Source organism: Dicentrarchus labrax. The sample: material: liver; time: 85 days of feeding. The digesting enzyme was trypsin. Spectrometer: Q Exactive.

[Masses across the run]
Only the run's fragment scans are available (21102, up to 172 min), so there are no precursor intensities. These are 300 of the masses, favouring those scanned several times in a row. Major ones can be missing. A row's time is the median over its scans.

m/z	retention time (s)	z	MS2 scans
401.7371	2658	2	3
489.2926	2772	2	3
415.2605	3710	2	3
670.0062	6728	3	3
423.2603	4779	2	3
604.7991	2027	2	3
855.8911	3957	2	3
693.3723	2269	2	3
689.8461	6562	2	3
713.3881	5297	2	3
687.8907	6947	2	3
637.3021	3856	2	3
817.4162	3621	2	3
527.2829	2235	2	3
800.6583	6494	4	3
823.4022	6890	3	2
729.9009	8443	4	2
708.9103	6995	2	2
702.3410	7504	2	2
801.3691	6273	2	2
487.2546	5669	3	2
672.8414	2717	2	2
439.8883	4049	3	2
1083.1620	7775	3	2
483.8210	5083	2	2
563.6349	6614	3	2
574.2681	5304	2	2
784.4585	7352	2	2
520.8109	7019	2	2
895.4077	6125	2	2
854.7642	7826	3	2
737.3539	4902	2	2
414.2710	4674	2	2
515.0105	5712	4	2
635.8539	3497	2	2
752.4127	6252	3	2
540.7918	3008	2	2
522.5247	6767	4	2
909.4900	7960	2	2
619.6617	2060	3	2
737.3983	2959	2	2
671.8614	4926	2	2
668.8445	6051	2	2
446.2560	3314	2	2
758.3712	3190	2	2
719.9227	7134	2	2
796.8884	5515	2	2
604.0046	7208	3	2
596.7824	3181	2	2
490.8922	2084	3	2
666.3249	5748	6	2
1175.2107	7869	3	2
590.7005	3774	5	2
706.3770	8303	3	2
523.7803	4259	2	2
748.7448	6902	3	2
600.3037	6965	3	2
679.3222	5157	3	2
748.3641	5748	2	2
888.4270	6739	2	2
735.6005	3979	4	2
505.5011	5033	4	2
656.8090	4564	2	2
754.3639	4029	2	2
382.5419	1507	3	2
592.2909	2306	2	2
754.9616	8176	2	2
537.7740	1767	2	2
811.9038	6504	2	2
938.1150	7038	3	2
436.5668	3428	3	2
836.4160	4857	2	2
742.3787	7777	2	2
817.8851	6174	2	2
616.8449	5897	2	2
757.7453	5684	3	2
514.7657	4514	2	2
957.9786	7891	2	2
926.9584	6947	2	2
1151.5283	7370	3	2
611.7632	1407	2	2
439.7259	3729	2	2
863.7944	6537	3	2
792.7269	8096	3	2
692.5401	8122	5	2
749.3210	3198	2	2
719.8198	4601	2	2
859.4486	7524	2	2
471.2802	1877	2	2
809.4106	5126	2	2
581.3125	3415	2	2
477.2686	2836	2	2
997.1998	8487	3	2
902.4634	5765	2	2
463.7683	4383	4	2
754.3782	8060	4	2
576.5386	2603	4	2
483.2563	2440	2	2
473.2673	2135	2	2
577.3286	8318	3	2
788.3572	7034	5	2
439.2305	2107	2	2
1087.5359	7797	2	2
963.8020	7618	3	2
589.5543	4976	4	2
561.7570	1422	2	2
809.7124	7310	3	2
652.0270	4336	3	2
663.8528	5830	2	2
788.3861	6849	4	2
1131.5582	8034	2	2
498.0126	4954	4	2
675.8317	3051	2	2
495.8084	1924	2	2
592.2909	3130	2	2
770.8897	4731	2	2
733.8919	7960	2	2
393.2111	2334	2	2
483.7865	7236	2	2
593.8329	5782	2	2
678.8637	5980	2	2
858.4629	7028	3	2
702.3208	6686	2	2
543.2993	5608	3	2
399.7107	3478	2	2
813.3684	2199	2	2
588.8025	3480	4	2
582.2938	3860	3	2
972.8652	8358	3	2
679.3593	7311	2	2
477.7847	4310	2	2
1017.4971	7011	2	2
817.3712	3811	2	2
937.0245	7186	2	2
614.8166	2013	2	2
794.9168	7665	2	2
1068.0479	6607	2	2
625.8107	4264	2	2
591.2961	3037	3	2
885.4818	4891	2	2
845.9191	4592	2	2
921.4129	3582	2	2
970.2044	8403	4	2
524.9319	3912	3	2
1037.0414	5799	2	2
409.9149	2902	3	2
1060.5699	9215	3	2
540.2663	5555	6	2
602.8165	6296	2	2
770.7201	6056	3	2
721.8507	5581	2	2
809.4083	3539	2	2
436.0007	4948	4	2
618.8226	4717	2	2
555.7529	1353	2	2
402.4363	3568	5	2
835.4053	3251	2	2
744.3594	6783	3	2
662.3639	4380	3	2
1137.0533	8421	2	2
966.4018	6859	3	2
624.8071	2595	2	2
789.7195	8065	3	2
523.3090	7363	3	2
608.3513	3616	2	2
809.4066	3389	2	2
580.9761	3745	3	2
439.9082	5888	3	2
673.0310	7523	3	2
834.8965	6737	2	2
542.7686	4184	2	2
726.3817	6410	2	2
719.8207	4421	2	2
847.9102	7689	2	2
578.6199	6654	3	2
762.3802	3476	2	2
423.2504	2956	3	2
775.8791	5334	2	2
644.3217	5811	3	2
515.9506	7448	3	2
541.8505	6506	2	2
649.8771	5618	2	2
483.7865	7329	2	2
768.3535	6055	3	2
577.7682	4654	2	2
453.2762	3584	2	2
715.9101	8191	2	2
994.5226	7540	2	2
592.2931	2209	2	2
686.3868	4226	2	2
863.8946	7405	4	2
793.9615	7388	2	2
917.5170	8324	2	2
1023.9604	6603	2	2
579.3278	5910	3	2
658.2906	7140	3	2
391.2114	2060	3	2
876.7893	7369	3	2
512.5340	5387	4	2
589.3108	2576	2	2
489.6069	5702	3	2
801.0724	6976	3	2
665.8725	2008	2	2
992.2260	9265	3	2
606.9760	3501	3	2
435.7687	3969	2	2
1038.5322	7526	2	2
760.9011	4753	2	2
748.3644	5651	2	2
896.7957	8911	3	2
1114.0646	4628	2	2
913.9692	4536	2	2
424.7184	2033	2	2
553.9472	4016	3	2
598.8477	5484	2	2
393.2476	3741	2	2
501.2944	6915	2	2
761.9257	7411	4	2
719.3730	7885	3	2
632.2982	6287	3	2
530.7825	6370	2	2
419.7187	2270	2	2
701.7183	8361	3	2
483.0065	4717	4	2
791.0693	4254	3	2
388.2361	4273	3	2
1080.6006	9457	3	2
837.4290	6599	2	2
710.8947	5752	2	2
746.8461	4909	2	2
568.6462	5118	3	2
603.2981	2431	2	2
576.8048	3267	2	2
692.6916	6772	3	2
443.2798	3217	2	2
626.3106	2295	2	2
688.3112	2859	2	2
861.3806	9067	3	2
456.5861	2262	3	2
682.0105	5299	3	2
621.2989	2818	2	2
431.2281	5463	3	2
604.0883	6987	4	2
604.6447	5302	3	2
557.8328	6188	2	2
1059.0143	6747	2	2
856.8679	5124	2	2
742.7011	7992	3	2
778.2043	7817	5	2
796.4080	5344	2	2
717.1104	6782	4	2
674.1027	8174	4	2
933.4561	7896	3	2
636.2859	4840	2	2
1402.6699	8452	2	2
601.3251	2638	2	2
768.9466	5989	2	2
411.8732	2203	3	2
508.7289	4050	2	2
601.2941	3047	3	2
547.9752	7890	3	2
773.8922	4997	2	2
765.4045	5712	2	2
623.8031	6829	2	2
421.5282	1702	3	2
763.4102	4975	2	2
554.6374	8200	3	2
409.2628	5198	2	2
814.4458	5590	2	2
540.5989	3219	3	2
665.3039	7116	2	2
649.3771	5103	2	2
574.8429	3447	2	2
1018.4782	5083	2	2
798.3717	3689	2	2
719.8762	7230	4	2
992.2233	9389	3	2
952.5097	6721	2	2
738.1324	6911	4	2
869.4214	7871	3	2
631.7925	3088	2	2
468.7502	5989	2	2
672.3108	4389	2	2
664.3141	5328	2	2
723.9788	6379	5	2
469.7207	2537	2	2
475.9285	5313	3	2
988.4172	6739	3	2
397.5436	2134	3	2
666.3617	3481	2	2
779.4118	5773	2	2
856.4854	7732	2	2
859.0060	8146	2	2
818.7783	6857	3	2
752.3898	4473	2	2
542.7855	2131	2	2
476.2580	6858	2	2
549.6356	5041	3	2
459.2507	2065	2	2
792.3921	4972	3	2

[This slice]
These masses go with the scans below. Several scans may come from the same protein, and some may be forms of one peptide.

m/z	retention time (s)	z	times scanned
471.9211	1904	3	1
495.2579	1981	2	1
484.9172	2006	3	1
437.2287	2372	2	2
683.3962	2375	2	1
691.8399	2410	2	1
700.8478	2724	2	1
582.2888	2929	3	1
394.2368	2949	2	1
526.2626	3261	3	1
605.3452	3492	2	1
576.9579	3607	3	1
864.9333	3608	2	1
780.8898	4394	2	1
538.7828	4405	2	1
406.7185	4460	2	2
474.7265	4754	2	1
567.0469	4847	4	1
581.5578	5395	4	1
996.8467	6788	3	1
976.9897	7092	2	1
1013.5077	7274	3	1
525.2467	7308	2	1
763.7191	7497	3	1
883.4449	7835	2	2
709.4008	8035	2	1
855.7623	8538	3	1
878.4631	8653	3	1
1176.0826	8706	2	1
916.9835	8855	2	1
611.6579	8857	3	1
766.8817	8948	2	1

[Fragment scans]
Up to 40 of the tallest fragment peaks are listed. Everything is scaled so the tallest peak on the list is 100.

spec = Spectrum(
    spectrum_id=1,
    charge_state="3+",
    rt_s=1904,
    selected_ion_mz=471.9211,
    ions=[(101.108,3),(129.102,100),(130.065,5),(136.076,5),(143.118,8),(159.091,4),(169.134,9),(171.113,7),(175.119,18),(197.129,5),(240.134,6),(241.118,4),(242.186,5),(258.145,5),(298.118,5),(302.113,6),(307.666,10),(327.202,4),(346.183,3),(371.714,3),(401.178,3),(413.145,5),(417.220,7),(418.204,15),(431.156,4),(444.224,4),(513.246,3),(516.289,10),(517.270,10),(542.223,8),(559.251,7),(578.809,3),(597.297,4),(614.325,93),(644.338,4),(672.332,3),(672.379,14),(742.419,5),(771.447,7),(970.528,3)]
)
Interpreted peaks:
175.119: y1
418.204: y3
517.270: y4
614.325: y5
307.666: y5^2
742.419: y6
371.714: y6^2
970.528: y8
578.809: y9^2
258.145: b2
444.224: b3
559.251: b4
672.332: b5
401.178: y3-NH3
597.297: y5-NH3
240.134: b2-H2O
241.118: b2-NH3
542.223: b4-NH3
101.108: a1
644.338: a5
169.134: internal-PV-CO
197.129: internal-PV
242.186: internal-LK
302.113: internal-WD
413.145: internal-EWD-H2O
431.156: internal-EWD
159.091: imm(W)
Suggested sequence: KEWDLKPVQDR
Estimated confidence: 99%
Probably co-isolated: AVVGVVAGGGR (2+, m/z 471.28): b2 171.113, b4 327.202, y4 346.183, y5 417.220, y6 516.289, y8 672.379, y9 771.447

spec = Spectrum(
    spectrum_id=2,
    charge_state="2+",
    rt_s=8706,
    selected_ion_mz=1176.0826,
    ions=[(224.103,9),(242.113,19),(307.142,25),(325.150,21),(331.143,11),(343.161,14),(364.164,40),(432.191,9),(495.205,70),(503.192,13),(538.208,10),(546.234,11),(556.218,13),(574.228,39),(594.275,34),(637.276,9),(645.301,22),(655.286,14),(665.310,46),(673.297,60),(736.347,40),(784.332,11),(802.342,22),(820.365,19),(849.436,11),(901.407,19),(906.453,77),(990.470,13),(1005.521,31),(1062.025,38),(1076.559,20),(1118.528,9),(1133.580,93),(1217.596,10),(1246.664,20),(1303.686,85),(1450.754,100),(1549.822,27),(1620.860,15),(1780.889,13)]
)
Interpreted peaks:
307.142: y2
364.164: y3
495.205: y4
594.275: y5
665.310: y6
736.347: y7
849.436: y8
906.453: y9
1005.521: y10
1076.559: y11
1133.580: y12
1246.664: y13
1303.686: y14
1450.754: y15
1549.822: y16
1620.860: y17
1780.889: y18
1062.025: y22^2
802.342: b8
901.407: b9
784.332: b8-H2O
224.103: internal-PGS-H2O
242.113: internal-PGS
331.143: internal-C(+57.02)AV
343.161: internal-PGST
432.191: internal-TC(+57.02)AV
503.192: internal-PGSTC(+57.02)
574.228: internal-PGSTC(+57.02)A
Suggested sequence: VEPGSTC(+57.02)AVFGLGAVGLAAVMGC(+57.02)K
Estimated confidence: 99%

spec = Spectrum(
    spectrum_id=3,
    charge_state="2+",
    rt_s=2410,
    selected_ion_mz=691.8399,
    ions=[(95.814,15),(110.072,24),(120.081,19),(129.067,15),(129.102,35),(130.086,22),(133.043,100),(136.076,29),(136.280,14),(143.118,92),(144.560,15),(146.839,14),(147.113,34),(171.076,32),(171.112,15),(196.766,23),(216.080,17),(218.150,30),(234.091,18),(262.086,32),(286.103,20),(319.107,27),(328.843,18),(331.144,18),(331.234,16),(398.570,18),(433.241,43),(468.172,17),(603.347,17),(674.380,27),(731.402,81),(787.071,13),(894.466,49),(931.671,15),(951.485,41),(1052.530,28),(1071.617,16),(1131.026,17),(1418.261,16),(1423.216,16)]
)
Interpreted peaks:
147.113: y1
218.150: y2
433.241: y4
603.347: y6
674.380: y7
731.402: y8
894.466: y9
951.485: y10
1052.530: y11
171.112: b2
331.144: b3
129.102: y1-H2O
130.086: y1-NH3
143.118: a2
129.067: internal-GA
234.091: internal-C(+57.02)T-CO
262.086: internal-C(+57.02)T
319.107: internal-C(+57.02)TG
133.043: imm(C(cam))
136.076: imm(Y)
Suggested sequence: GIC(+57.02)TGYGAAVNTAK
Estimated confidence: 99%

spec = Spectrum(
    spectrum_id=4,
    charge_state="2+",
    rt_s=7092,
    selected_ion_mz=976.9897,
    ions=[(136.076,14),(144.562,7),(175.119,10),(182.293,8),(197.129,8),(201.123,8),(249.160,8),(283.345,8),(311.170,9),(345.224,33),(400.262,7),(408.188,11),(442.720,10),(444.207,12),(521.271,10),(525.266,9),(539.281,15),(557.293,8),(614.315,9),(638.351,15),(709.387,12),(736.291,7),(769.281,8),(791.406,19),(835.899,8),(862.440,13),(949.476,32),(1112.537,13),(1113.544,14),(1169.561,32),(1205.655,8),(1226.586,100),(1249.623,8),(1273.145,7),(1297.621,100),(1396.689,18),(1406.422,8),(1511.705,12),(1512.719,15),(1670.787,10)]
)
Interpreted peaks:
175.119: y1
345.224: y3
791.406: y7
862.440: y8
949.476: y9
1112.537: y10
1169.561: y11
1226.586: y12
1297.621: y13
1396.689: y14
1511.705: y15
557.293: b6
539.281: b6-H2O
638.351: b7-H2O
709.387: b8-H2O
136.076: imm(Y)
1113.544: y10 M+1
1512.719: y15 M+1
Suggested sequence: LGLGTDVAGGYSASMLDAVR
Estimated confidence: 99%

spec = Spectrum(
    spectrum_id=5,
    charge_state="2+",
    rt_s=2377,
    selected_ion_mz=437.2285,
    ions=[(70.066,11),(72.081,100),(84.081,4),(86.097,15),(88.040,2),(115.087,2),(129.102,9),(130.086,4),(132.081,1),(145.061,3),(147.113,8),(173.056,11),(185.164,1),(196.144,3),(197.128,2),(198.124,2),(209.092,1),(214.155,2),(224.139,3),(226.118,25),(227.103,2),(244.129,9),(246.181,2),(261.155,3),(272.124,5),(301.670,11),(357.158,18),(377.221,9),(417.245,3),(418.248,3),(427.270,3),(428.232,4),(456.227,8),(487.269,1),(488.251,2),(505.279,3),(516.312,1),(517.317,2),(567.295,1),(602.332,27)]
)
Interpreted peaks:
147.113: y1
246.181: y2
377.221: y3
505.279: y4
602.332: y5
301.670: y5^2
173.056: b2
272.124: b3
129.102: y1-H2O
130.086: y1-NH3
487.269: y4-H2O
488.251: y4-NH3
88.040: a1
145.061: a2
244.129: a3
197.128: internal-VP
198.124: internal-PQ-CO
226.118: internal-PQ
357.158: internal-PQM
456.227: internal-VPQM
70.066: imm(P)
72.081: imm(V)
84.081: imm(K-NH3)
Suggested sequence: DGVPQMVK
Estimated confidence: 99%

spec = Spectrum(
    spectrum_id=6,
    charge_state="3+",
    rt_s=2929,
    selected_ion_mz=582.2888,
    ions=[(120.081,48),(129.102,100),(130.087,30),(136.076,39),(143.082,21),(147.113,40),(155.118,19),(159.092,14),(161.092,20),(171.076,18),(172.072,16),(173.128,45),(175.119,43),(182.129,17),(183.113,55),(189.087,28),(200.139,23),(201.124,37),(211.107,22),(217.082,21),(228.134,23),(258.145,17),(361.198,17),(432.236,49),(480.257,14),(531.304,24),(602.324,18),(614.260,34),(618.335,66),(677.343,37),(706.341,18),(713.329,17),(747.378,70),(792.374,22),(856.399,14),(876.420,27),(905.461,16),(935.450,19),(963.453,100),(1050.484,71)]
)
Interpreted peaks:
147.113: y1
677.343: y7
614.260: b5
713.329: b6
129.102: y1-H2O
130.087: y1-NH3
602.324: y6-H2O
1050.484: b9-H2O
Suggested sequence: SHLM(+15.99)EVQLNGGTISDK
Estimated confidence: 90%

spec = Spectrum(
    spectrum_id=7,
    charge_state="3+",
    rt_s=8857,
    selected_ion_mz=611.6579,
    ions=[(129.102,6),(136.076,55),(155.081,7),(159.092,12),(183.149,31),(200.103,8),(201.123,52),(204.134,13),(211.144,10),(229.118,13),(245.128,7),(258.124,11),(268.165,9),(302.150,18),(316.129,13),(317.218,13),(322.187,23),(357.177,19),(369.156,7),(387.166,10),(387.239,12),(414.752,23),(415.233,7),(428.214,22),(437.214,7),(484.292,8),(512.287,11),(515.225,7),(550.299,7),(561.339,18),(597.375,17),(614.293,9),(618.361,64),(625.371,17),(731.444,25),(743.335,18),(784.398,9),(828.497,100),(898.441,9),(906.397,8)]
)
Interpreted peaks:
204.134: y2
317.218: y3
561.339: y5
618.361: y6
731.444: y7
828.497: y8
414.752: y8^2
229.118: b2
357.177: b3
428.214: b4
614.293: b5
743.335: b6
906.397: b7
129.102: y1-H2O
201.123: a2
155.081: internal-GP
183.149: internal-PL-CO
200.103: internal-QA
211.144: internal-PL
245.128: internal-PF
258.124: internal-AW
268.165: internal-PLG
302.150: internal-GPF
316.129: internal-WE
369.156: internal-AWE-H2O
387.166: internal-AWE
415.233: internal-LGPF
512.287: internal-PLGPF
515.225: internal-QAWE
625.371: internal-PLGPFL
136.076: imm(Y)
159.092: imm(W)
Suggested sequence: DIQAWEYVPLGPFLGK
Estimated confidence: 99%

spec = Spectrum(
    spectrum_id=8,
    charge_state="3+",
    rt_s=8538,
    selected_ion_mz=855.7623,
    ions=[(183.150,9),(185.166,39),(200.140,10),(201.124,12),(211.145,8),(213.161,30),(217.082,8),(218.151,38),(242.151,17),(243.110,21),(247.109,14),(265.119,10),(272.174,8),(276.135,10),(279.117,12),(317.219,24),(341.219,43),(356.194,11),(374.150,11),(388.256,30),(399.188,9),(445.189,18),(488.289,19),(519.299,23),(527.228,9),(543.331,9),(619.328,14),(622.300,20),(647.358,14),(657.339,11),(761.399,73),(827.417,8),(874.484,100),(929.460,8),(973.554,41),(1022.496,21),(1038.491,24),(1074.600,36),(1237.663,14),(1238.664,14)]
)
Interpreted peaks:
218.151: y2
317.219: y3
388.256: y4
519.299: y5
647.358: y6
761.399: y7
874.484: y8
973.554: y9
1074.600: y10
1237.663: y11
213.161: b2
341.219: b3
488.289: b4
619.328: b5
200.140: y2-H2O
201.124: y2-NH3
185.166: a2
217.082: internal-SE
242.151: internal-LQ
243.110: internal-NQ
247.109: internal-YT-H2O
265.119: internal-YT
276.135: internal-QF
279.117: internal-FM
356.194: internal-INQ
374.150: internal-NQM
445.189: internal-NQMA
1238.664: y11 M+1
Suggested sequence: VLQFMGTSTFSEYTVINQMAVAK
Estimated confidence: 99%

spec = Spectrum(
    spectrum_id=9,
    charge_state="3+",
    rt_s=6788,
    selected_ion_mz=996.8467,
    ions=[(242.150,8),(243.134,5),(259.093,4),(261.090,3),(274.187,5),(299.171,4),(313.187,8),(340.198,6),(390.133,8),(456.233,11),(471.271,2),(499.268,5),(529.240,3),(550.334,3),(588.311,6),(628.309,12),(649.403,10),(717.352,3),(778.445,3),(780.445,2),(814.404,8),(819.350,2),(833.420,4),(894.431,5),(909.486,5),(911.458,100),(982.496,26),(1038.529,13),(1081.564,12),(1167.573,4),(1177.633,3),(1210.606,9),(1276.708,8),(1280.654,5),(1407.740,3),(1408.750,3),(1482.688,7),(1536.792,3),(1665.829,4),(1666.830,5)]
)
Interpreted peaks:
274.187: y2
588.311: y5
717.352: y6
814.404: y7
911.458: y8
456.233: y8^2
982.496: y9
1081.564: y10
1210.606: y11
242.150: b3
313.187: b4
499.268: b5
628.309: b6
1177.633: b11
1276.708: b12
1407.740: b13
1536.792: b14
1665.829: b15
833.420: b15^2
894.431: y8-NH3
471.271: a5
243.134: internal-EI
259.093: internal-EE
261.090: internal-ME
340.198: internal-PNK
390.133: internal-MEE
550.334: internal-PNKPL
649.403: internal-PNKPLV
1408.750: b13 M+1
1666.830: b15 M+1
Suggested sequence: AAVAWEPNKPLVMEEIEVAPPEANEVR
Estimated confidence: 99%

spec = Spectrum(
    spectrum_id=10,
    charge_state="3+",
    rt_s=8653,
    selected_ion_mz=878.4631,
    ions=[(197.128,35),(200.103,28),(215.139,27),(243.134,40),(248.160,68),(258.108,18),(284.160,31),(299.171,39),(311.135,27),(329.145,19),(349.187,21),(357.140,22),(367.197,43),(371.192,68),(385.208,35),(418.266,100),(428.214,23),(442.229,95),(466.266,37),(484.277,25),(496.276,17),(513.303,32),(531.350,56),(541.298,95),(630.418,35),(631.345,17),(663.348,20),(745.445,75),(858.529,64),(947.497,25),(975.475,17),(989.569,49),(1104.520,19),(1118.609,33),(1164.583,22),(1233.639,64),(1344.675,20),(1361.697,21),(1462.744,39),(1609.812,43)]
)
Interpreted peaks:
248.160: y2
418.266: y4
531.350: y5
630.418: y6
745.445: y7
858.529: y8
989.569: y9
1118.609: y10
1233.639: y11
1361.697: y12
1462.744: y13
1609.812: y14
243.134: b2
371.192: b3
442.229: b4
541.298: b5
1344.675: y12-NH3
215.139: a2
513.303: a5
197.128: internal-VP
200.103: internal-QA
258.108: internal-EQ
284.160: internal-PVS
299.171: internal-QAV
311.135: internal-EQA-H2O
329.145: internal-EQA
385.208: internal-PVST
428.214: internal-EQAV
484.277: internal-PVSTV
631.345: internal-PVSTVF
Suggested sequence: LEQAVPVSTVFTQDEMIDVIGITK
Estimated confidence: 99%

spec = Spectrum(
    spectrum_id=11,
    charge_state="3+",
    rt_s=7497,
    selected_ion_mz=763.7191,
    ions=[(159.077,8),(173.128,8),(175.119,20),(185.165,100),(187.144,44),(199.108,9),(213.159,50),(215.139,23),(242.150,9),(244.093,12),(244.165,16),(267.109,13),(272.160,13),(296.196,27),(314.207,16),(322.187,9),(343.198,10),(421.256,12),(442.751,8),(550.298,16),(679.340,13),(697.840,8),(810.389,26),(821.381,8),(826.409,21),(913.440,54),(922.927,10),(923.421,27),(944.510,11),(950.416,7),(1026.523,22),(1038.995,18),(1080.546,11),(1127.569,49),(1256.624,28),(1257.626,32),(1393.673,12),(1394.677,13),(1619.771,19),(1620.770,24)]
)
Interpreted peaks:
175.119: y1
322.187: y2
421.256: y3
550.298: y4
679.340: y5
826.409: y6
913.440: y7
1026.523: y8
1127.569: y9
1256.624: y10
1393.673: y11
1619.771: y13
810.389: y13^2
1038.995: y17^2
213.159: b2
314.207: b3
922.927: y15-H2O^2
923.421: y15-NH3^2
296.196: b3-H2O
185.165: a2
187.144: internal-LT-CO
215.139: internal-LT
242.150: internal-IQ
244.093: internal-QD
267.109: internal-EH
343.198: internal-TIQ
1257.626: y10 M+1
1394.677: y11 M+1
1620.770: y13 M+1
Suggested sequence: VLTIQDPEHETLSFEEVFR
Estimated confidence: 99%

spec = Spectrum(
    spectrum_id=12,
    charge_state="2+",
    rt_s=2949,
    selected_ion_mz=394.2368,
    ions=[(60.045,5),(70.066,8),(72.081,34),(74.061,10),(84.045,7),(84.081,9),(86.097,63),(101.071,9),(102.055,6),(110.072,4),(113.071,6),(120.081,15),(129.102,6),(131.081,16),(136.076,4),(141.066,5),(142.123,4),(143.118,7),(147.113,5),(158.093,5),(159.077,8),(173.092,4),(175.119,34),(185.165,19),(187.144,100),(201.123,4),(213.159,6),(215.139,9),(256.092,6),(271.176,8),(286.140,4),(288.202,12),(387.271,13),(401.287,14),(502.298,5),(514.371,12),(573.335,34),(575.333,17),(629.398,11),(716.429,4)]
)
Interpreted peaks:
175.119: y1
288.202: y2
401.287: y3
514.371: y4
629.398: y5
716.429: y6
159.077: b2
158.093: y1-NH3
271.176: y2-NH3
141.066: b2-H2O
256.092: b3-H2O
131.081: a2
60.045: imm(S)
86.097: imm(L/I)
Suggested sequence: ASDLLLR
Estimated confidence: 95%

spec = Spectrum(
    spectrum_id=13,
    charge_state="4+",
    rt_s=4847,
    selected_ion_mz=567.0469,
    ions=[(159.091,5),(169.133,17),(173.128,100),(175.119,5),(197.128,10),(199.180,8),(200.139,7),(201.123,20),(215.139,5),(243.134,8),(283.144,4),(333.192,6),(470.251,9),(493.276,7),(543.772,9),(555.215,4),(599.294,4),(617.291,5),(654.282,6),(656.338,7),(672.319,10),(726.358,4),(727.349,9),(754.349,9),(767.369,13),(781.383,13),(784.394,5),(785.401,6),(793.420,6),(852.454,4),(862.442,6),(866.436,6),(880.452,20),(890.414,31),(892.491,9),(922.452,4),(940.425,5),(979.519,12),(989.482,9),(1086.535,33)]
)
Interpreted peaks:
333.192: y2
470.251: y3
599.294: y4
727.349: y5
890.414: y6
989.482: y7
1086.535: y8
543.772: y8^2
201.123: b2
173.128: a2
169.133: internal-VP-CO
197.128: internal-VP
617.291: internal-PVYQE
754.349: internal-PVYQEH
159.091: imm(W)
Suggested sequence: SILLNSHTDVVPVYQEHWK
Estimated confidence: 90%

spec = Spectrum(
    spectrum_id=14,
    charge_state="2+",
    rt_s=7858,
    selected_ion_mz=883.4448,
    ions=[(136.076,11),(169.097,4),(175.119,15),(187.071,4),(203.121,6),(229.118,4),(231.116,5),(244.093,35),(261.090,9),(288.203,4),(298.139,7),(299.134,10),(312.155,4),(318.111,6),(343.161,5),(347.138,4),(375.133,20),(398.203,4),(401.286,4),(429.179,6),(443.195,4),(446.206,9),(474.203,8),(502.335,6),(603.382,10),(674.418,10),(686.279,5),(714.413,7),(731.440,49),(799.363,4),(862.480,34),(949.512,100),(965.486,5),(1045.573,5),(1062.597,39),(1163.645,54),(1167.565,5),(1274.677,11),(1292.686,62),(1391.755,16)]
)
Interpreted peaks:
175.119: y1
288.203: y2
949.512: y8
1062.597: y9
1045.573: y9-NH3
686.279: b7-H2O
799.363: b8-H2O
136.076: imm(Y)
Suggested sequence: GDPFTGEIPSQVSYLR
Estimated confidence: 55%
Next best: GDPFGTEIPSQVSYLR [15%]

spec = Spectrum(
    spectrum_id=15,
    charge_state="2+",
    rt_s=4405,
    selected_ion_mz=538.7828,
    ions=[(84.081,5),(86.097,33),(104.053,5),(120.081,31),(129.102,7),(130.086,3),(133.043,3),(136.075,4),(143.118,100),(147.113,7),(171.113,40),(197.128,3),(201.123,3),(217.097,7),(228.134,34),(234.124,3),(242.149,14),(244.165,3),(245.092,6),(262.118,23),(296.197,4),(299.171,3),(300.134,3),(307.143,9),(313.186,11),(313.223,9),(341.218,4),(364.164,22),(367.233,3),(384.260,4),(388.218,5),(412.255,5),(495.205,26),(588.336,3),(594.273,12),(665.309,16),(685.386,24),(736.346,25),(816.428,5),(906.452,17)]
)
Against scan 2, this peptide measures about 1274.60 Da lighter. Shared peaks include scan 2's y2, y3, y4, y5, y6, y7 and y9.
Interpreted peaks:
147.113: y1
307.143: y2
364.164: y3
495.205: y4
594.273: y5
665.309: y6
736.346: y7
906.452: y9
171.113: b2
228.134: b3
341.218: b4
412.255: b5
129.102: y1-H2O
130.086: y1-NH3
143.118: a2
313.223: a4
384.260: a5
242.149: internal-GLA
313.186: internal-GLAA
84.081: imm(K-NH3)
86.097: imm(L/I)
104.053: imm(M)
133.043: imm(C(cam))
Suggested sequence: AVGLAAVMGC(+57.02)K
Estimated confidence: 99%

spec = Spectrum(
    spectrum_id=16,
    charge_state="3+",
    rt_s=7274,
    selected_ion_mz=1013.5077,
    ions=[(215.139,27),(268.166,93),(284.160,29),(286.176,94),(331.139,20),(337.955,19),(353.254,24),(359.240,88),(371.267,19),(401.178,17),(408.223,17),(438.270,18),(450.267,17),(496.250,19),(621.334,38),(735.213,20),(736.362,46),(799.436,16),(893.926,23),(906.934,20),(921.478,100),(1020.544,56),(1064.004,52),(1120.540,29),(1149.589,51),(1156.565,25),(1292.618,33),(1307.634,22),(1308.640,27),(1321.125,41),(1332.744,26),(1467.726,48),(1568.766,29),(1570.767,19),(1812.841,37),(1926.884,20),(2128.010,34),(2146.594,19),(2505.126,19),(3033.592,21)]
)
Interpreted peaks:
359.240: y3
621.334: y5
736.362: y6
921.478: y8
1020.544: y9
1149.589: y10
1467.726: y13
1568.766: y14
1926.884: y17
1064.004: y19^2
1120.540: y20^2
286.176: b3
799.436: b9
268.166: b3-H2O
438.270: b5-H2O
215.139: internal-TL
401.178: internal-QTGN
Suggested sequence: LATLGGSQALSLDDQTGNFEVGKDFDALR
Estimated confidence: 90%

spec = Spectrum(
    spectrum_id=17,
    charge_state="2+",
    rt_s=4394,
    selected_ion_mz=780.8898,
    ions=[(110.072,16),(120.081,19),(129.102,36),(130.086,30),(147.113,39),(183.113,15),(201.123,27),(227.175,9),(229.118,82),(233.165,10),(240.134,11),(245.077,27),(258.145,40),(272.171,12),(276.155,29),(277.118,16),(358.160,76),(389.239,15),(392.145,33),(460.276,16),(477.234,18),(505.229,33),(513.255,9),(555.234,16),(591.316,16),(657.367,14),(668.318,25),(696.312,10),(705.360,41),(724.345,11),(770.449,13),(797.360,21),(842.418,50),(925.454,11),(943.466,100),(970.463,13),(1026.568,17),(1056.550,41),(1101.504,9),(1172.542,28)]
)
Interpreted peaks:
147.113: y1
276.155: y2
389.239: y3
460.276: y4
591.316: y5
705.360: y6
842.418: y7
943.466: y8
1056.550: y9
724.345: y12^2
229.118: b2
358.160: b3
505.229: b4
970.463: b8
1101.504: b9
1172.542: b10
129.102: y1-H2O
130.086: y1-NH3
258.145: y2-H2O
925.454: y8-H2O
201.123: a2
477.234: a4
245.077: internal-DE
277.118: internal-EF
392.145: internal-DEF
110.072: imm(H)
120.081: imm(F)
Suggested sequence: LDEFITHNMALEK
Estimated confidence: 99%

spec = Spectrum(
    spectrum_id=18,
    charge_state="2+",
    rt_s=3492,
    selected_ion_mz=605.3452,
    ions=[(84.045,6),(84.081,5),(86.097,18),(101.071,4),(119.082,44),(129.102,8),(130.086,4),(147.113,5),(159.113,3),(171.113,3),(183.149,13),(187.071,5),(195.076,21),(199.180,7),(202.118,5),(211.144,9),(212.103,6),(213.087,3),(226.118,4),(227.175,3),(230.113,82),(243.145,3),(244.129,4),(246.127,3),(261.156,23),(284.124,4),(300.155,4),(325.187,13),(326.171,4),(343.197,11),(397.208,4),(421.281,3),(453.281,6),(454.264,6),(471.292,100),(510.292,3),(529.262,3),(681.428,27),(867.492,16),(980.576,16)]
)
Interpreted peaks:
147.113: y1
261.156: y2
471.292: y4
681.428: y6
867.492: y8
980.576: y9
230.113: b2
343.197: b3
529.262: b5
129.102: y1-H2O
130.086: y1-NH3
243.145: y2-H2O
244.129: y2-NH3
453.281: y4-H2O
454.264: y4-NH3
212.103: b2-H2O
213.087: b2-NH3
325.187: b3-H2O
326.171: b3-NH3
202.118: a2
171.113: internal-LG
183.149: internal-PI-CO
187.071: internal-GE
211.144: internal-PI
284.124: internal-GEP
300.155: internal-LGE
397.208: internal-LGEP
421.281: internal-PIPI
84.045: imm(E-H2O)
84.081: imm(K-NH3)
86.097: imm(L/I)
101.071: imm(Q)
Suggested sequence: TQLGEPIPINK
Estimated confidence: 99%

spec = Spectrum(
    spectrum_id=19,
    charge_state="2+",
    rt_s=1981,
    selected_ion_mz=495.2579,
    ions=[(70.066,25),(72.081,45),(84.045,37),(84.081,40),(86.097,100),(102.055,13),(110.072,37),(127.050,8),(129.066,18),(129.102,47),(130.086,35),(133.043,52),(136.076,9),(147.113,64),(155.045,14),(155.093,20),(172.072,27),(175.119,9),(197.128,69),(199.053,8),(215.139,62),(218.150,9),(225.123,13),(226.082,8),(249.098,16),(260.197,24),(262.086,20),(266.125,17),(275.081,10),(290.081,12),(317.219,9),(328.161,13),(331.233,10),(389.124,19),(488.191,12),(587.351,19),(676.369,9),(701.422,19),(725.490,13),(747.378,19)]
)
Interpreted peaks:
147.113: y1
317.219: y3
676.369: y6
172.072: b2
129.102: y1-H2O
130.086: y1-NH3
155.045: b2-NH3
226.082: b3-NH3
72.081: imm(V)
84.045: imm(E-H2O)
84.081: imm(K-NH3)
102.055: imm(E)
Suggested sequence: GNAAEMVAVK
Estimated confidence: 90%

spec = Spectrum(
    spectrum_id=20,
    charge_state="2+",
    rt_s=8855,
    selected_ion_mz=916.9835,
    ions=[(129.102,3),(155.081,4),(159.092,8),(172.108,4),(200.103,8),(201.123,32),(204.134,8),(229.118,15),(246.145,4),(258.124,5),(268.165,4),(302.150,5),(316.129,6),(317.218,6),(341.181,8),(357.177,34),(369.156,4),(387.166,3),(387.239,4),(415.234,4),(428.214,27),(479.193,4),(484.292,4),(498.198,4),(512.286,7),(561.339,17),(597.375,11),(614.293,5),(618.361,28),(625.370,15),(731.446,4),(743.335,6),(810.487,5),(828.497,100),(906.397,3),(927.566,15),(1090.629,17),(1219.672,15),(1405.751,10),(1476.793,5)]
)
The same neutral mass as scan 7, in a different charge state and at about the same time. The peaks in common include scan 7's b6, b7, y2, y3, y5, y6, y7 and y8.
Interpreted peaks:
204.134: y2
317.218: y3
561.339: y5
618.361: y6
731.446: y7
828.497: y8
927.566: y9
1090.629: y10
1219.672: y11
1405.751: y12
1476.793: y13
229.118: b2
357.177: b3
428.214: b4
614.293: b5
743.335: b6
906.397: b7
129.102: y1-H2O
201.123: a2
155.081: internal-GP
172.108: internal-QA-CO
200.103: internal-QA
258.124: internal-AW
268.165: internal-PLG
302.150: internal-GPF
316.129: internal-WE
369.156: internal-AWE-H2O
387.166: internal-AWE
415.234: internal-LGPF
479.193: internal-WEY
512.286: internal-PLGPF
625.370: internal-PLGPFL
159.092: imm(W)
Suggested sequence: DIQAWEYVPLGPFLGK
Estimated confidence: 99%

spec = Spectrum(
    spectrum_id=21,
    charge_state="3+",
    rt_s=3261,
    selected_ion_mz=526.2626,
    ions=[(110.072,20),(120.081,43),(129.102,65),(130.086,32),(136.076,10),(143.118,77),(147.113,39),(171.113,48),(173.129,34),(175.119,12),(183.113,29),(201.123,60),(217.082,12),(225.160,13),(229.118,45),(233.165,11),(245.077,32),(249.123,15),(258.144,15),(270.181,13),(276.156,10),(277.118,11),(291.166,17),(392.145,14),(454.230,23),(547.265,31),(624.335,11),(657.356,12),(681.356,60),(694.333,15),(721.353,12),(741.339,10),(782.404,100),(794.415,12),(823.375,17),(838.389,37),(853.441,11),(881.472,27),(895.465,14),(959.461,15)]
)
Against scan 17, the neutral mass is about 16.00 Da heavier. Shared peaks include scan 17's b2, y1 and y2. Moved by the same mass: scan 17's y6 to 721.353, y8 to 959.461.
Interpreted peaks:
147.113: y1
276.156: y2
721.353: y6
959.461: y8
229.118: b2
129.102: y1-H2O
130.086: y1-NH3
258.144: y2-H2O
657.356: y6-CH4SO
794.415: y7-CH4SO
895.465: y8-CH4SO
201.123: a2
392.145: internal-DEF
110.072: imm(H)
120.081: imm(F)
Suggested sequence: LDEFITHNM(+15.99)ALEK
Estimated confidence: 90%

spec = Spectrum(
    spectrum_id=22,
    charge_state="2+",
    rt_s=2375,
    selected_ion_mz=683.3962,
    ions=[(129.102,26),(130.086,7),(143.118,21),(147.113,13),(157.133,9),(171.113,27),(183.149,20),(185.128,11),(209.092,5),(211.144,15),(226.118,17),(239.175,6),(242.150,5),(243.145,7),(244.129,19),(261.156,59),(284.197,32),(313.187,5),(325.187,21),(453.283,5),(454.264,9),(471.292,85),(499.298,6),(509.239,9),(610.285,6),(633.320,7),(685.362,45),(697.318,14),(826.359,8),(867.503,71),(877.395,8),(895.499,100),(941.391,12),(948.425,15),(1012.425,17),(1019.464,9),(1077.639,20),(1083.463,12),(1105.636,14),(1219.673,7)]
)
Compared with scan 18, this peptide measures about 156.10 Da heavier. Recurring here: that scan's y1, y2 and y4. Moved by the same mass: scan 18's b3 to 499.298 (b4 here), b5 to 685.362 (b6 here).
Interpreted peaks:
147.113: y1
261.156: y2
471.292: y4
499.298: b4
685.362: b6
895.499: b8
1105.636: b10
1219.673: b11
129.102: y1-H2O
130.086: y1-NH3
243.145: y2-H2O
244.129: y2-NH3
453.283: y4-H2O
454.264: y4-NH3
867.503: a8
1077.639: a10
183.149: internal-PI-CO
211.144: internal-PI
242.150: internal-QL
325.187: internal-PIN
Suggested sequence: RTQLGEPIPINK
Estimated confidence: 90%
Probably co-isolated: GILAADESTGTM(+15.99)GK (2+, m/z 683.83): b2 171.113, b3 284.197, y5 509.239, y6 610.285, y7 697.318, y8 826.359, y9 941.391, y10 1012.425, y11 1083.463

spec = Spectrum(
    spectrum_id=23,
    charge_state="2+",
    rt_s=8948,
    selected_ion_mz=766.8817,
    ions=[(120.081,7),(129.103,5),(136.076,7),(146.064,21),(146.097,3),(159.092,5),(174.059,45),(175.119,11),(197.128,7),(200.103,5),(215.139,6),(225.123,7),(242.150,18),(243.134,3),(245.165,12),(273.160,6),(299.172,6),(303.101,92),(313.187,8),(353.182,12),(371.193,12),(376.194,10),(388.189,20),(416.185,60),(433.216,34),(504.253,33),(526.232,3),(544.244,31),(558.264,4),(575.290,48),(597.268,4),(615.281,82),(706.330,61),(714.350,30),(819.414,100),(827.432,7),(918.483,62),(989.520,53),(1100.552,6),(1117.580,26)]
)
Interpreted peaks:
175.119: y1
376.194: y4
433.216: y5
504.253: y6
575.290: y7
706.330: y8
819.414: y9
918.483: y10
989.520: y11
1117.580: y12
174.059: b1
303.101: b2
416.185: b3
544.244: b4
615.281: b5
714.350: b6
827.432: b7
1100.552: b10
558.264: y7-NH3
526.232: b4-H2O
597.268: b5-H2O
146.064: a1
388.189: a3
200.103: internal-QA
215.139: internal-EL-CO
225.123: internal-EL-H2O
242.150: internal-LQ
243.134: internal-EL
299.172: internal-QAV
313.187: internal-LQA
353.182: internal-ELQ-H2O
371.193: internal-ELQ
Suggested sequence: (+42.01)-MELQAVLMAAGGGSR
Estimated confidence: 99%

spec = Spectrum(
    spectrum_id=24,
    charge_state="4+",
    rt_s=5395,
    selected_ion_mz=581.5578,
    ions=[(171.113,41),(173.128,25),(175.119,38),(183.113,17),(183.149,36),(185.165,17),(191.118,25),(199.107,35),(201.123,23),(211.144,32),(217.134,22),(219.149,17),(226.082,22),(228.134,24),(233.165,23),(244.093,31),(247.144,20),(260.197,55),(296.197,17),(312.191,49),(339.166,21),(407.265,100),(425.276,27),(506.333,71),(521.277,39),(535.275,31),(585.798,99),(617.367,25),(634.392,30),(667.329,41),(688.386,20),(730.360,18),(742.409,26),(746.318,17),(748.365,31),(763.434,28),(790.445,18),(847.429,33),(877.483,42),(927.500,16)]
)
Interpreted peaks:
260.197: y2
407.265: y3
506.333: y4
634.392: y5
763.434: y6
877.483: y7
199.107: b2
312.191: b3
425.276: b4
790.445: b7
927.500: b8
521.277: b9^2
585.798: b10^2
667.329: b11^2
617.367: y5-NH3
171.113: a2
183.149: internal-PI-CO
211.144: internal-PI
219.149: internal-VF-CO
226.082: internal-NE-H2O
228.134: internal-LN
244.093: internal-NE
247.144: internal-VF
Suggested sequence: TPILLHDHNEYLNEQVFLK
Estimated confidence: 99%

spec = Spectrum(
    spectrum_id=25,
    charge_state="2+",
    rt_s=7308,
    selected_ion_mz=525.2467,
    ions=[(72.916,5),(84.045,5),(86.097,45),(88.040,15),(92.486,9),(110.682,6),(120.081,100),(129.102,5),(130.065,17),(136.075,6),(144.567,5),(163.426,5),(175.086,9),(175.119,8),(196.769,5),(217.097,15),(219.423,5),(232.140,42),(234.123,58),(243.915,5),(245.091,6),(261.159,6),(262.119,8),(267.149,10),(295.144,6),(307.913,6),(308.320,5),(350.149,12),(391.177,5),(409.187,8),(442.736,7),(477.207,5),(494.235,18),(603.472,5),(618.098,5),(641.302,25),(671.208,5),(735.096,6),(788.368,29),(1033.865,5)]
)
Interpreted peaks:
175.119: y1
232.140: y2
494.235: y4
641.302: y5
788.368: y6
262.119: b2
409.187: b3
477.207: y4-NH3
245.091: b2-NH3
391.177: b3-H2O
234.123: a2
267.149: internal-FF-CO
295.144: internal-FF
88.040: imm(D)
120.081: imm(F)
Suggested sequence: NFFFFDGR
Estimated confidence: 99%

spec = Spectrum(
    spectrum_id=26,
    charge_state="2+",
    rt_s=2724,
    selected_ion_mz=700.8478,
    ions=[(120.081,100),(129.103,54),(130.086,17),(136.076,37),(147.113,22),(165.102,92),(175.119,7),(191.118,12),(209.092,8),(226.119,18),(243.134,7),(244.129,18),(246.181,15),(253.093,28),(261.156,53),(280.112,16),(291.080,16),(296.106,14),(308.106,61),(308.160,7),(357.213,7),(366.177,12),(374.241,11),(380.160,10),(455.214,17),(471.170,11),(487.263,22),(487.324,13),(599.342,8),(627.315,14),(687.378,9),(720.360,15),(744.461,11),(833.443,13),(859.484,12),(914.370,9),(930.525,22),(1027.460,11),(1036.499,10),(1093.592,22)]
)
Interpreted peaks:
147.113: y1
261.156: y2
374.241: y3
487.324: y4
744.461: y6
859.484: y7
930.525: y8
1093.592: y9
627.315: y10^2
308.106: b2
471.170: b3
914.370: b7
1027.460: b8
129.103: y1-H2O
130.086: y1-NH3
244.129: y2-NH3
357.213: y3-NH3
599.342: y5-NH3
280.112: a2
243.134: internal-EL
120.081: imm(F)
136.076: imm(Y)
Suggested sequence: FC(+57.02)YADKELINK
Estimated confidence: 99%

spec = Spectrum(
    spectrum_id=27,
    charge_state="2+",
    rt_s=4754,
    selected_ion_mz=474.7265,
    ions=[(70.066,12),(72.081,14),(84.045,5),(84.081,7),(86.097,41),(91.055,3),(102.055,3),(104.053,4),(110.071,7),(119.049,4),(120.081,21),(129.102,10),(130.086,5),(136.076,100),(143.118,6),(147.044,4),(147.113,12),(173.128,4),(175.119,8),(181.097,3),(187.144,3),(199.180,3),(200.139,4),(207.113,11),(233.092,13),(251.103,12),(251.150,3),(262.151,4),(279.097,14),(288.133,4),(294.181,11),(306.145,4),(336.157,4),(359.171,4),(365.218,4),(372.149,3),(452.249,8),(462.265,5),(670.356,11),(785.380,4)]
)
Interpreted peaks:
147.113: y1
294.181: y2
365.218: y3
452.249: y4
670.356: y6
785.380: y7
279.097: b2
129.102: y1-H2O
130.086: y1-NH3
251.103: a2
288.133: internal-AFS-H2O
306.145: internal-AFS
84.081: imm(K-NH3)
120.081: imm(F)
136.076: imm(Y)
Suggested sequence: YDAFSAFK
Estimated confidence: 99%

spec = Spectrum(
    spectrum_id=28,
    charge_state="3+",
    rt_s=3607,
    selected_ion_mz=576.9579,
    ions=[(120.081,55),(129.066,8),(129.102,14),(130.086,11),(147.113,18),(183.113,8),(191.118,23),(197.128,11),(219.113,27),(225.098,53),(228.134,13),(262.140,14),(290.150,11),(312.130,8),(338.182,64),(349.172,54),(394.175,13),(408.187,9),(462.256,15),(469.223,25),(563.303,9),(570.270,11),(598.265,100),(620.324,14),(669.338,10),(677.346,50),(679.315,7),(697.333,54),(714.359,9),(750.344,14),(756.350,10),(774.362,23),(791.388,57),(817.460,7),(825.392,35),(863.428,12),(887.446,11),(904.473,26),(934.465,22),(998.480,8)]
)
Compared with scan 6, this peptide measures about 15.99 Da lighter. The peaks in common include that scan's y1 and y7. Shifted by that mass: scan 6's b5 to 598.265, b6 to 697.333.
Interpreted peaks:
147.113: y1
262.140: y2
349.172: y3
462.256: y4
563.303: y5
620.324: y6
677.346: y7
791.388: y8
904.473: y9
225.098: b2
338.182: b3
469.223: b4
598.265: b5
697.333: b6
825.392: b7
129.102: y1-H2O
130.086: y1-NH3
774.362: y8-NH3
887.446: y9-NH3
570.270: a5
669.338: a6
228.134: internal-VQ
Suggested sequence: SHLMEVQLNGGTISDK
Estimated confidence: 99%

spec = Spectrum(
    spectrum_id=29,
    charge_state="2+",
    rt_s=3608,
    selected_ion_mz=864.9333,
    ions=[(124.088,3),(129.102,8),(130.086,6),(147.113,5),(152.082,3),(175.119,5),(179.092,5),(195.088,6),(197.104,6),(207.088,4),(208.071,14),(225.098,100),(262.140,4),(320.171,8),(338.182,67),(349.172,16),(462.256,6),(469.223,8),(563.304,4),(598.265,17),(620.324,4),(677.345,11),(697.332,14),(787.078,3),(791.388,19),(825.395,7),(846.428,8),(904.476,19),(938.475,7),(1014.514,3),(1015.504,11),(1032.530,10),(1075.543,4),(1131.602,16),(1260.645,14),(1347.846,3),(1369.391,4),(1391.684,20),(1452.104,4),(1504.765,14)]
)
Same neutral mass as scan 28, at another charge and at about the same time. Shared peaks include that scan's y2, y3, y4, y5, y6, y7, y8 and y9.
Interpreted peaks:
147.113: y1
262.140: y2
349.172: y3
462.256: y4
563.304: y5
620.324: y6
677.345: y7
791.388: y8
904.476: y9
1032.530: y10
1131.602: y11
1260.645: y12
1391.684: y13
1504.765: y14
225.098: b2
338.182: b3
469.223: b4
598.265: b5
697.332: b6
825.395: b7
938.475: b8
129.102: y1-H2O
130.086: y1-NH3
1014.514: y10-H2O
1015.504: y10-NH3
207.088: b2-H2O
320.171: b3-H2O
197.104: a2
Suggested sequence: SHLMEVQLNGGTISDK
Estimated confidence: 99%

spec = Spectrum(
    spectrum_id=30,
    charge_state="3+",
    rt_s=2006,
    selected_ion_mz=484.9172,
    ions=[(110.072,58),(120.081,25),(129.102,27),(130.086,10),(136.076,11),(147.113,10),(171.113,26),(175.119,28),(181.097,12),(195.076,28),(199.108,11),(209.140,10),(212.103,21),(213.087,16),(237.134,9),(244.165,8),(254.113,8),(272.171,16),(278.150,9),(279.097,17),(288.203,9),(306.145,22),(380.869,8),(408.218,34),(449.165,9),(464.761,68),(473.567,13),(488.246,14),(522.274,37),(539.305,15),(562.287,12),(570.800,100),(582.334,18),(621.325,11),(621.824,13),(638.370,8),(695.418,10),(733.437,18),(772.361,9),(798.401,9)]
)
Interpreted peaks:
175.119: y1
272.171: y2
408.218: y6^2
464.761: y7^2
522.274: y8^2
570.800: y9^2
380.869: y9^3
621.325: y10^2
212.103: b2
539.305: y4-NH3
638.370: y5-NH3
798.401: y6-NH3
562.287: y9-NH3^2
195.076: b2-NH3
171.113: internal-PT-CO
181.097: internal-PT-H2O
199.108: internal-PT
213.087: internal-PD
621.824: y10^2 M+1
Suggested sequence: NPTPDLC(+57.02)VQRPR
Estimated confidence: 99%

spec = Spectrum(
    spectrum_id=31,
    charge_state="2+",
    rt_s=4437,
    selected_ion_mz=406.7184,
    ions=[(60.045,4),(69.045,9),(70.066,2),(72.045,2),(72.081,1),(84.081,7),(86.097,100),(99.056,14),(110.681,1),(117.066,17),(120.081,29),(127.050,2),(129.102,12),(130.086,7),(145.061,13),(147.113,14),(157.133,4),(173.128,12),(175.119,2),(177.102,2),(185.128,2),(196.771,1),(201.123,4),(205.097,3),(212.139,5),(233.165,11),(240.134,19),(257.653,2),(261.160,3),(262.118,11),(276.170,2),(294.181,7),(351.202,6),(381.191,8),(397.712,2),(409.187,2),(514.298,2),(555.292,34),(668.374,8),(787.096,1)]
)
Interpreted peaks:
147.113: y1
294.181: y2
351.202: y3
555.292: y5
668.374: y6
145.061: b2
129.102: y1-H2O
130.086: y1-NH3
276.170: y2-H2O
127.050: b2-H2O
240.134: b3-H2O
117.066: a2
397.712: precursor-H2O^2
173.128: internal-SL-CO
177.102: internal-FG-CO
201.123: internal-SL
205.097: internal-FG
233.165: internal-LF-CO
261.160: internal-LF
262.118: internal-FGG
409.187: internal-FGGF
60.045: imm(S)
84.081: imm(K-NH3)
86.097: imm(L/I)
120.081: imm(F)
Suggested sequence: GSLFGGFK
Estimated confidence: 99%

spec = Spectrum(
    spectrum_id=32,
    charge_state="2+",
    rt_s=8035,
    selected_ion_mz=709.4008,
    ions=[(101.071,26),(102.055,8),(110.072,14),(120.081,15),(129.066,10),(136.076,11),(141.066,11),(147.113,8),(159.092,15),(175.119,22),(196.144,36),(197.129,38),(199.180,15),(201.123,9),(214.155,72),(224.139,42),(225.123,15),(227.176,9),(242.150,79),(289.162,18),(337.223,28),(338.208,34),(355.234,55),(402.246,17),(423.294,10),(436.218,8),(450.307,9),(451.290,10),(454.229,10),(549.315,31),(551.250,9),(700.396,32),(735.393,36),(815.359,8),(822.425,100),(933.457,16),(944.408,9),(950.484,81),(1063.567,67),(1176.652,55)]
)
Interpreted peaks:
175.119: y1
289.162: y2
402.246: y3
549.315: y4
735.393: y5
822.425: y6
950.484: y7
1063.567: y8
1176.652: y9
242.150: b2
355.234: b3
933.457: y7-NH3
224.139: b2-H2O
225.123: b2-NH3
337.223: b3-H2O
338.208: b3-NH3
450.307: b4-H2O
451.290: b4-NH3
101.071: a1
214.155: a2
700.396: precursor-H2O^2
199.180: internal-LL-CO
227.176: internal-LL
120.081: imm(F)
159.092: imm(W)
Suggested sequence: QLLLQSWFINR
Estimated confidence: 99%

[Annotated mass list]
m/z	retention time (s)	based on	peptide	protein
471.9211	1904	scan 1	KEWDLKPVQDR	Multifunctional fusion protein (A0A8P4G655)
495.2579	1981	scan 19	GNAAEMVAVK	Sec1 family domain-containing protein 1 (A0A8P4KNM0)
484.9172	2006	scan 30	NPTPDLC(+57.02)VQRPR	tdh
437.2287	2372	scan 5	DGVPQMVK	Enoyl reductase (ER) domain-containing protein (A0A8P4K828)
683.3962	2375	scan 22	RTQLGEPIPINK	fah
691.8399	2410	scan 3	GIC(+57.02)TGYGAAVNTAK	Enoyl reductase (ER) domain-containing protein (A0A8P4K828)
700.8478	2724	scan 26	FC(+57.02)YADKELINK	Multifunctional fusion protein (A0A8P4G655)
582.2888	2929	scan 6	SHLM(+15.99)EVQLNGGTISDK	rpl3
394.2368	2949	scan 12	ASDLLLR	Phospholysine phosphohistidine inorganic pyrophosphate phosphatase (A0A8P4G1F3)
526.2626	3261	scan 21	LDEFITHNM(+15.99)ALEK	Enoyl reductase (ER) domain-containing protein (A0A8P4K828)
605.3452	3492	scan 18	TQLGEPIPINK	fah
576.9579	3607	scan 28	SHLMEVQLNGGTISDK	rpl3
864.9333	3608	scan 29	SHLMEVQLNGGTISDK	rpl3
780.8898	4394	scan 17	LDEFITHNMALEK	Enoyl reductase (ER) domain-containing protein (A0A8P4K828)
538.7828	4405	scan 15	AVGLAAVMGC(+57.02)K	Enoyl reductase (ER) domain-containing protein (A0A8P4K828)
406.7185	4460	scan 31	GSLFGGFK	Enoyl reductase (ER) domain-containing protein (A0A8P4K828)
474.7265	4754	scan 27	YDAFSAFK	N-acyl-aliphatic-L-amino acid amidohydrolase (A0A8C4HKW9)
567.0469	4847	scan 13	SILLNSHTDVVPVYQEHWK	N-acyl-aliphatic-L-amino acid amidohydrolase (A0A8C4HKW9)
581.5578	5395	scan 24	TPILLHDHNEYLNEQVFLK	N-acyl-aliphatic-L-amino acid amidohydrolase (A0A8C4HKW9)
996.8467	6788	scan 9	AAVAWEPNKPLVMEEIEVAPPEANEVR	Enoyl reductase (ER) domain-containing protein (A0A8P4K828)
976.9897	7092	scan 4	LGLGTDVAGGYSASMLDAVR	gda
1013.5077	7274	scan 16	LATLGGSQALSLDDQTGNFEVGKDFDALR	gda
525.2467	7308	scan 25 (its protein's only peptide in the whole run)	NFFFFDGR	SUMO-activating enzyme subunit 1 (A0A8P4GTH9) (rests on one peptide)
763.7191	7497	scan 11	VLTIQDPEHETLSFEEVFR	gda
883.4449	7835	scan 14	GDPFTGEIPSQVSYLR (uncertain)	Phospholipase A-2-activating protein (A0A8C4HY94), if the peptide is right
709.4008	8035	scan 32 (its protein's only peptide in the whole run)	QLLLQSWFINR	ATP6 (rests on one peptide)
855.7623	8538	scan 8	VLQFMGTSTFSEYTVINQMAVAK	Enoyl reductase (ER) domain-containing protein (A0A8P4K828)
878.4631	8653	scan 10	LEQAVPVSTVFTQDEMIDVIGITK	rpl3
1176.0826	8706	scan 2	VEPGSTC(+57.02)AVFGLGAVGLAAVMGC(+57.02)K	Enoyl reductase (ER) domain-containing protein (A0A8P4K828)
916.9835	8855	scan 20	DIQAWEYVPLGPFLGK	fah
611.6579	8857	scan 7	DIQAWEYVPLGPFLGK	fah
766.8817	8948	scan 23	(+42.01)-MELQAVLMAAGGGSR	eif2b3

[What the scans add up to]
- Scans 1 and 26: 2 peptides of Multifunctional fusion protein (A0A8P4G655). These scans cover residues 205-215 and 225-235 of its 674 residues.
- Scans 2, 3, 5, 8, 9, 15, 17, 21 and 31: 8 peptides of Enoyl reductase (ER) domain-containing protein (LOC127357745, A0A8P4K828). These scans cover residues 12-38, 139-161, 177-214, 317-324, 327-334 and 343-355 of its 378 residues.
- Scans 4, 11 and 16: 3 peptides of Guanine deaminase (gda, A0A8P4KJT6). These scans cover residues 327-346 and 354-401 of its 461 residues.
- Scans 6, 10, 28 and 29: 2 peptides of Large ribosomal subunit protein uL3 (rpl3, A0A8C4I257). These scans cover residues 183-198 and 206-229 of its 408 residues.
- Scans 7, 18, 20 and 22: 3 peptides of Fumarylacetoacetase (fah, A0A8C4E9U9). These scans cover residues 229-240 and 258-273 of its 438 residues.
- Scans 13, 24 and 27: 3 peptides of N-acyl-aliphatic-L-amino acid amidohydrolase (LOC127372257, A0A8C4HKW9). These scans cover residues 135-161 and 429-447 of its 469 residues.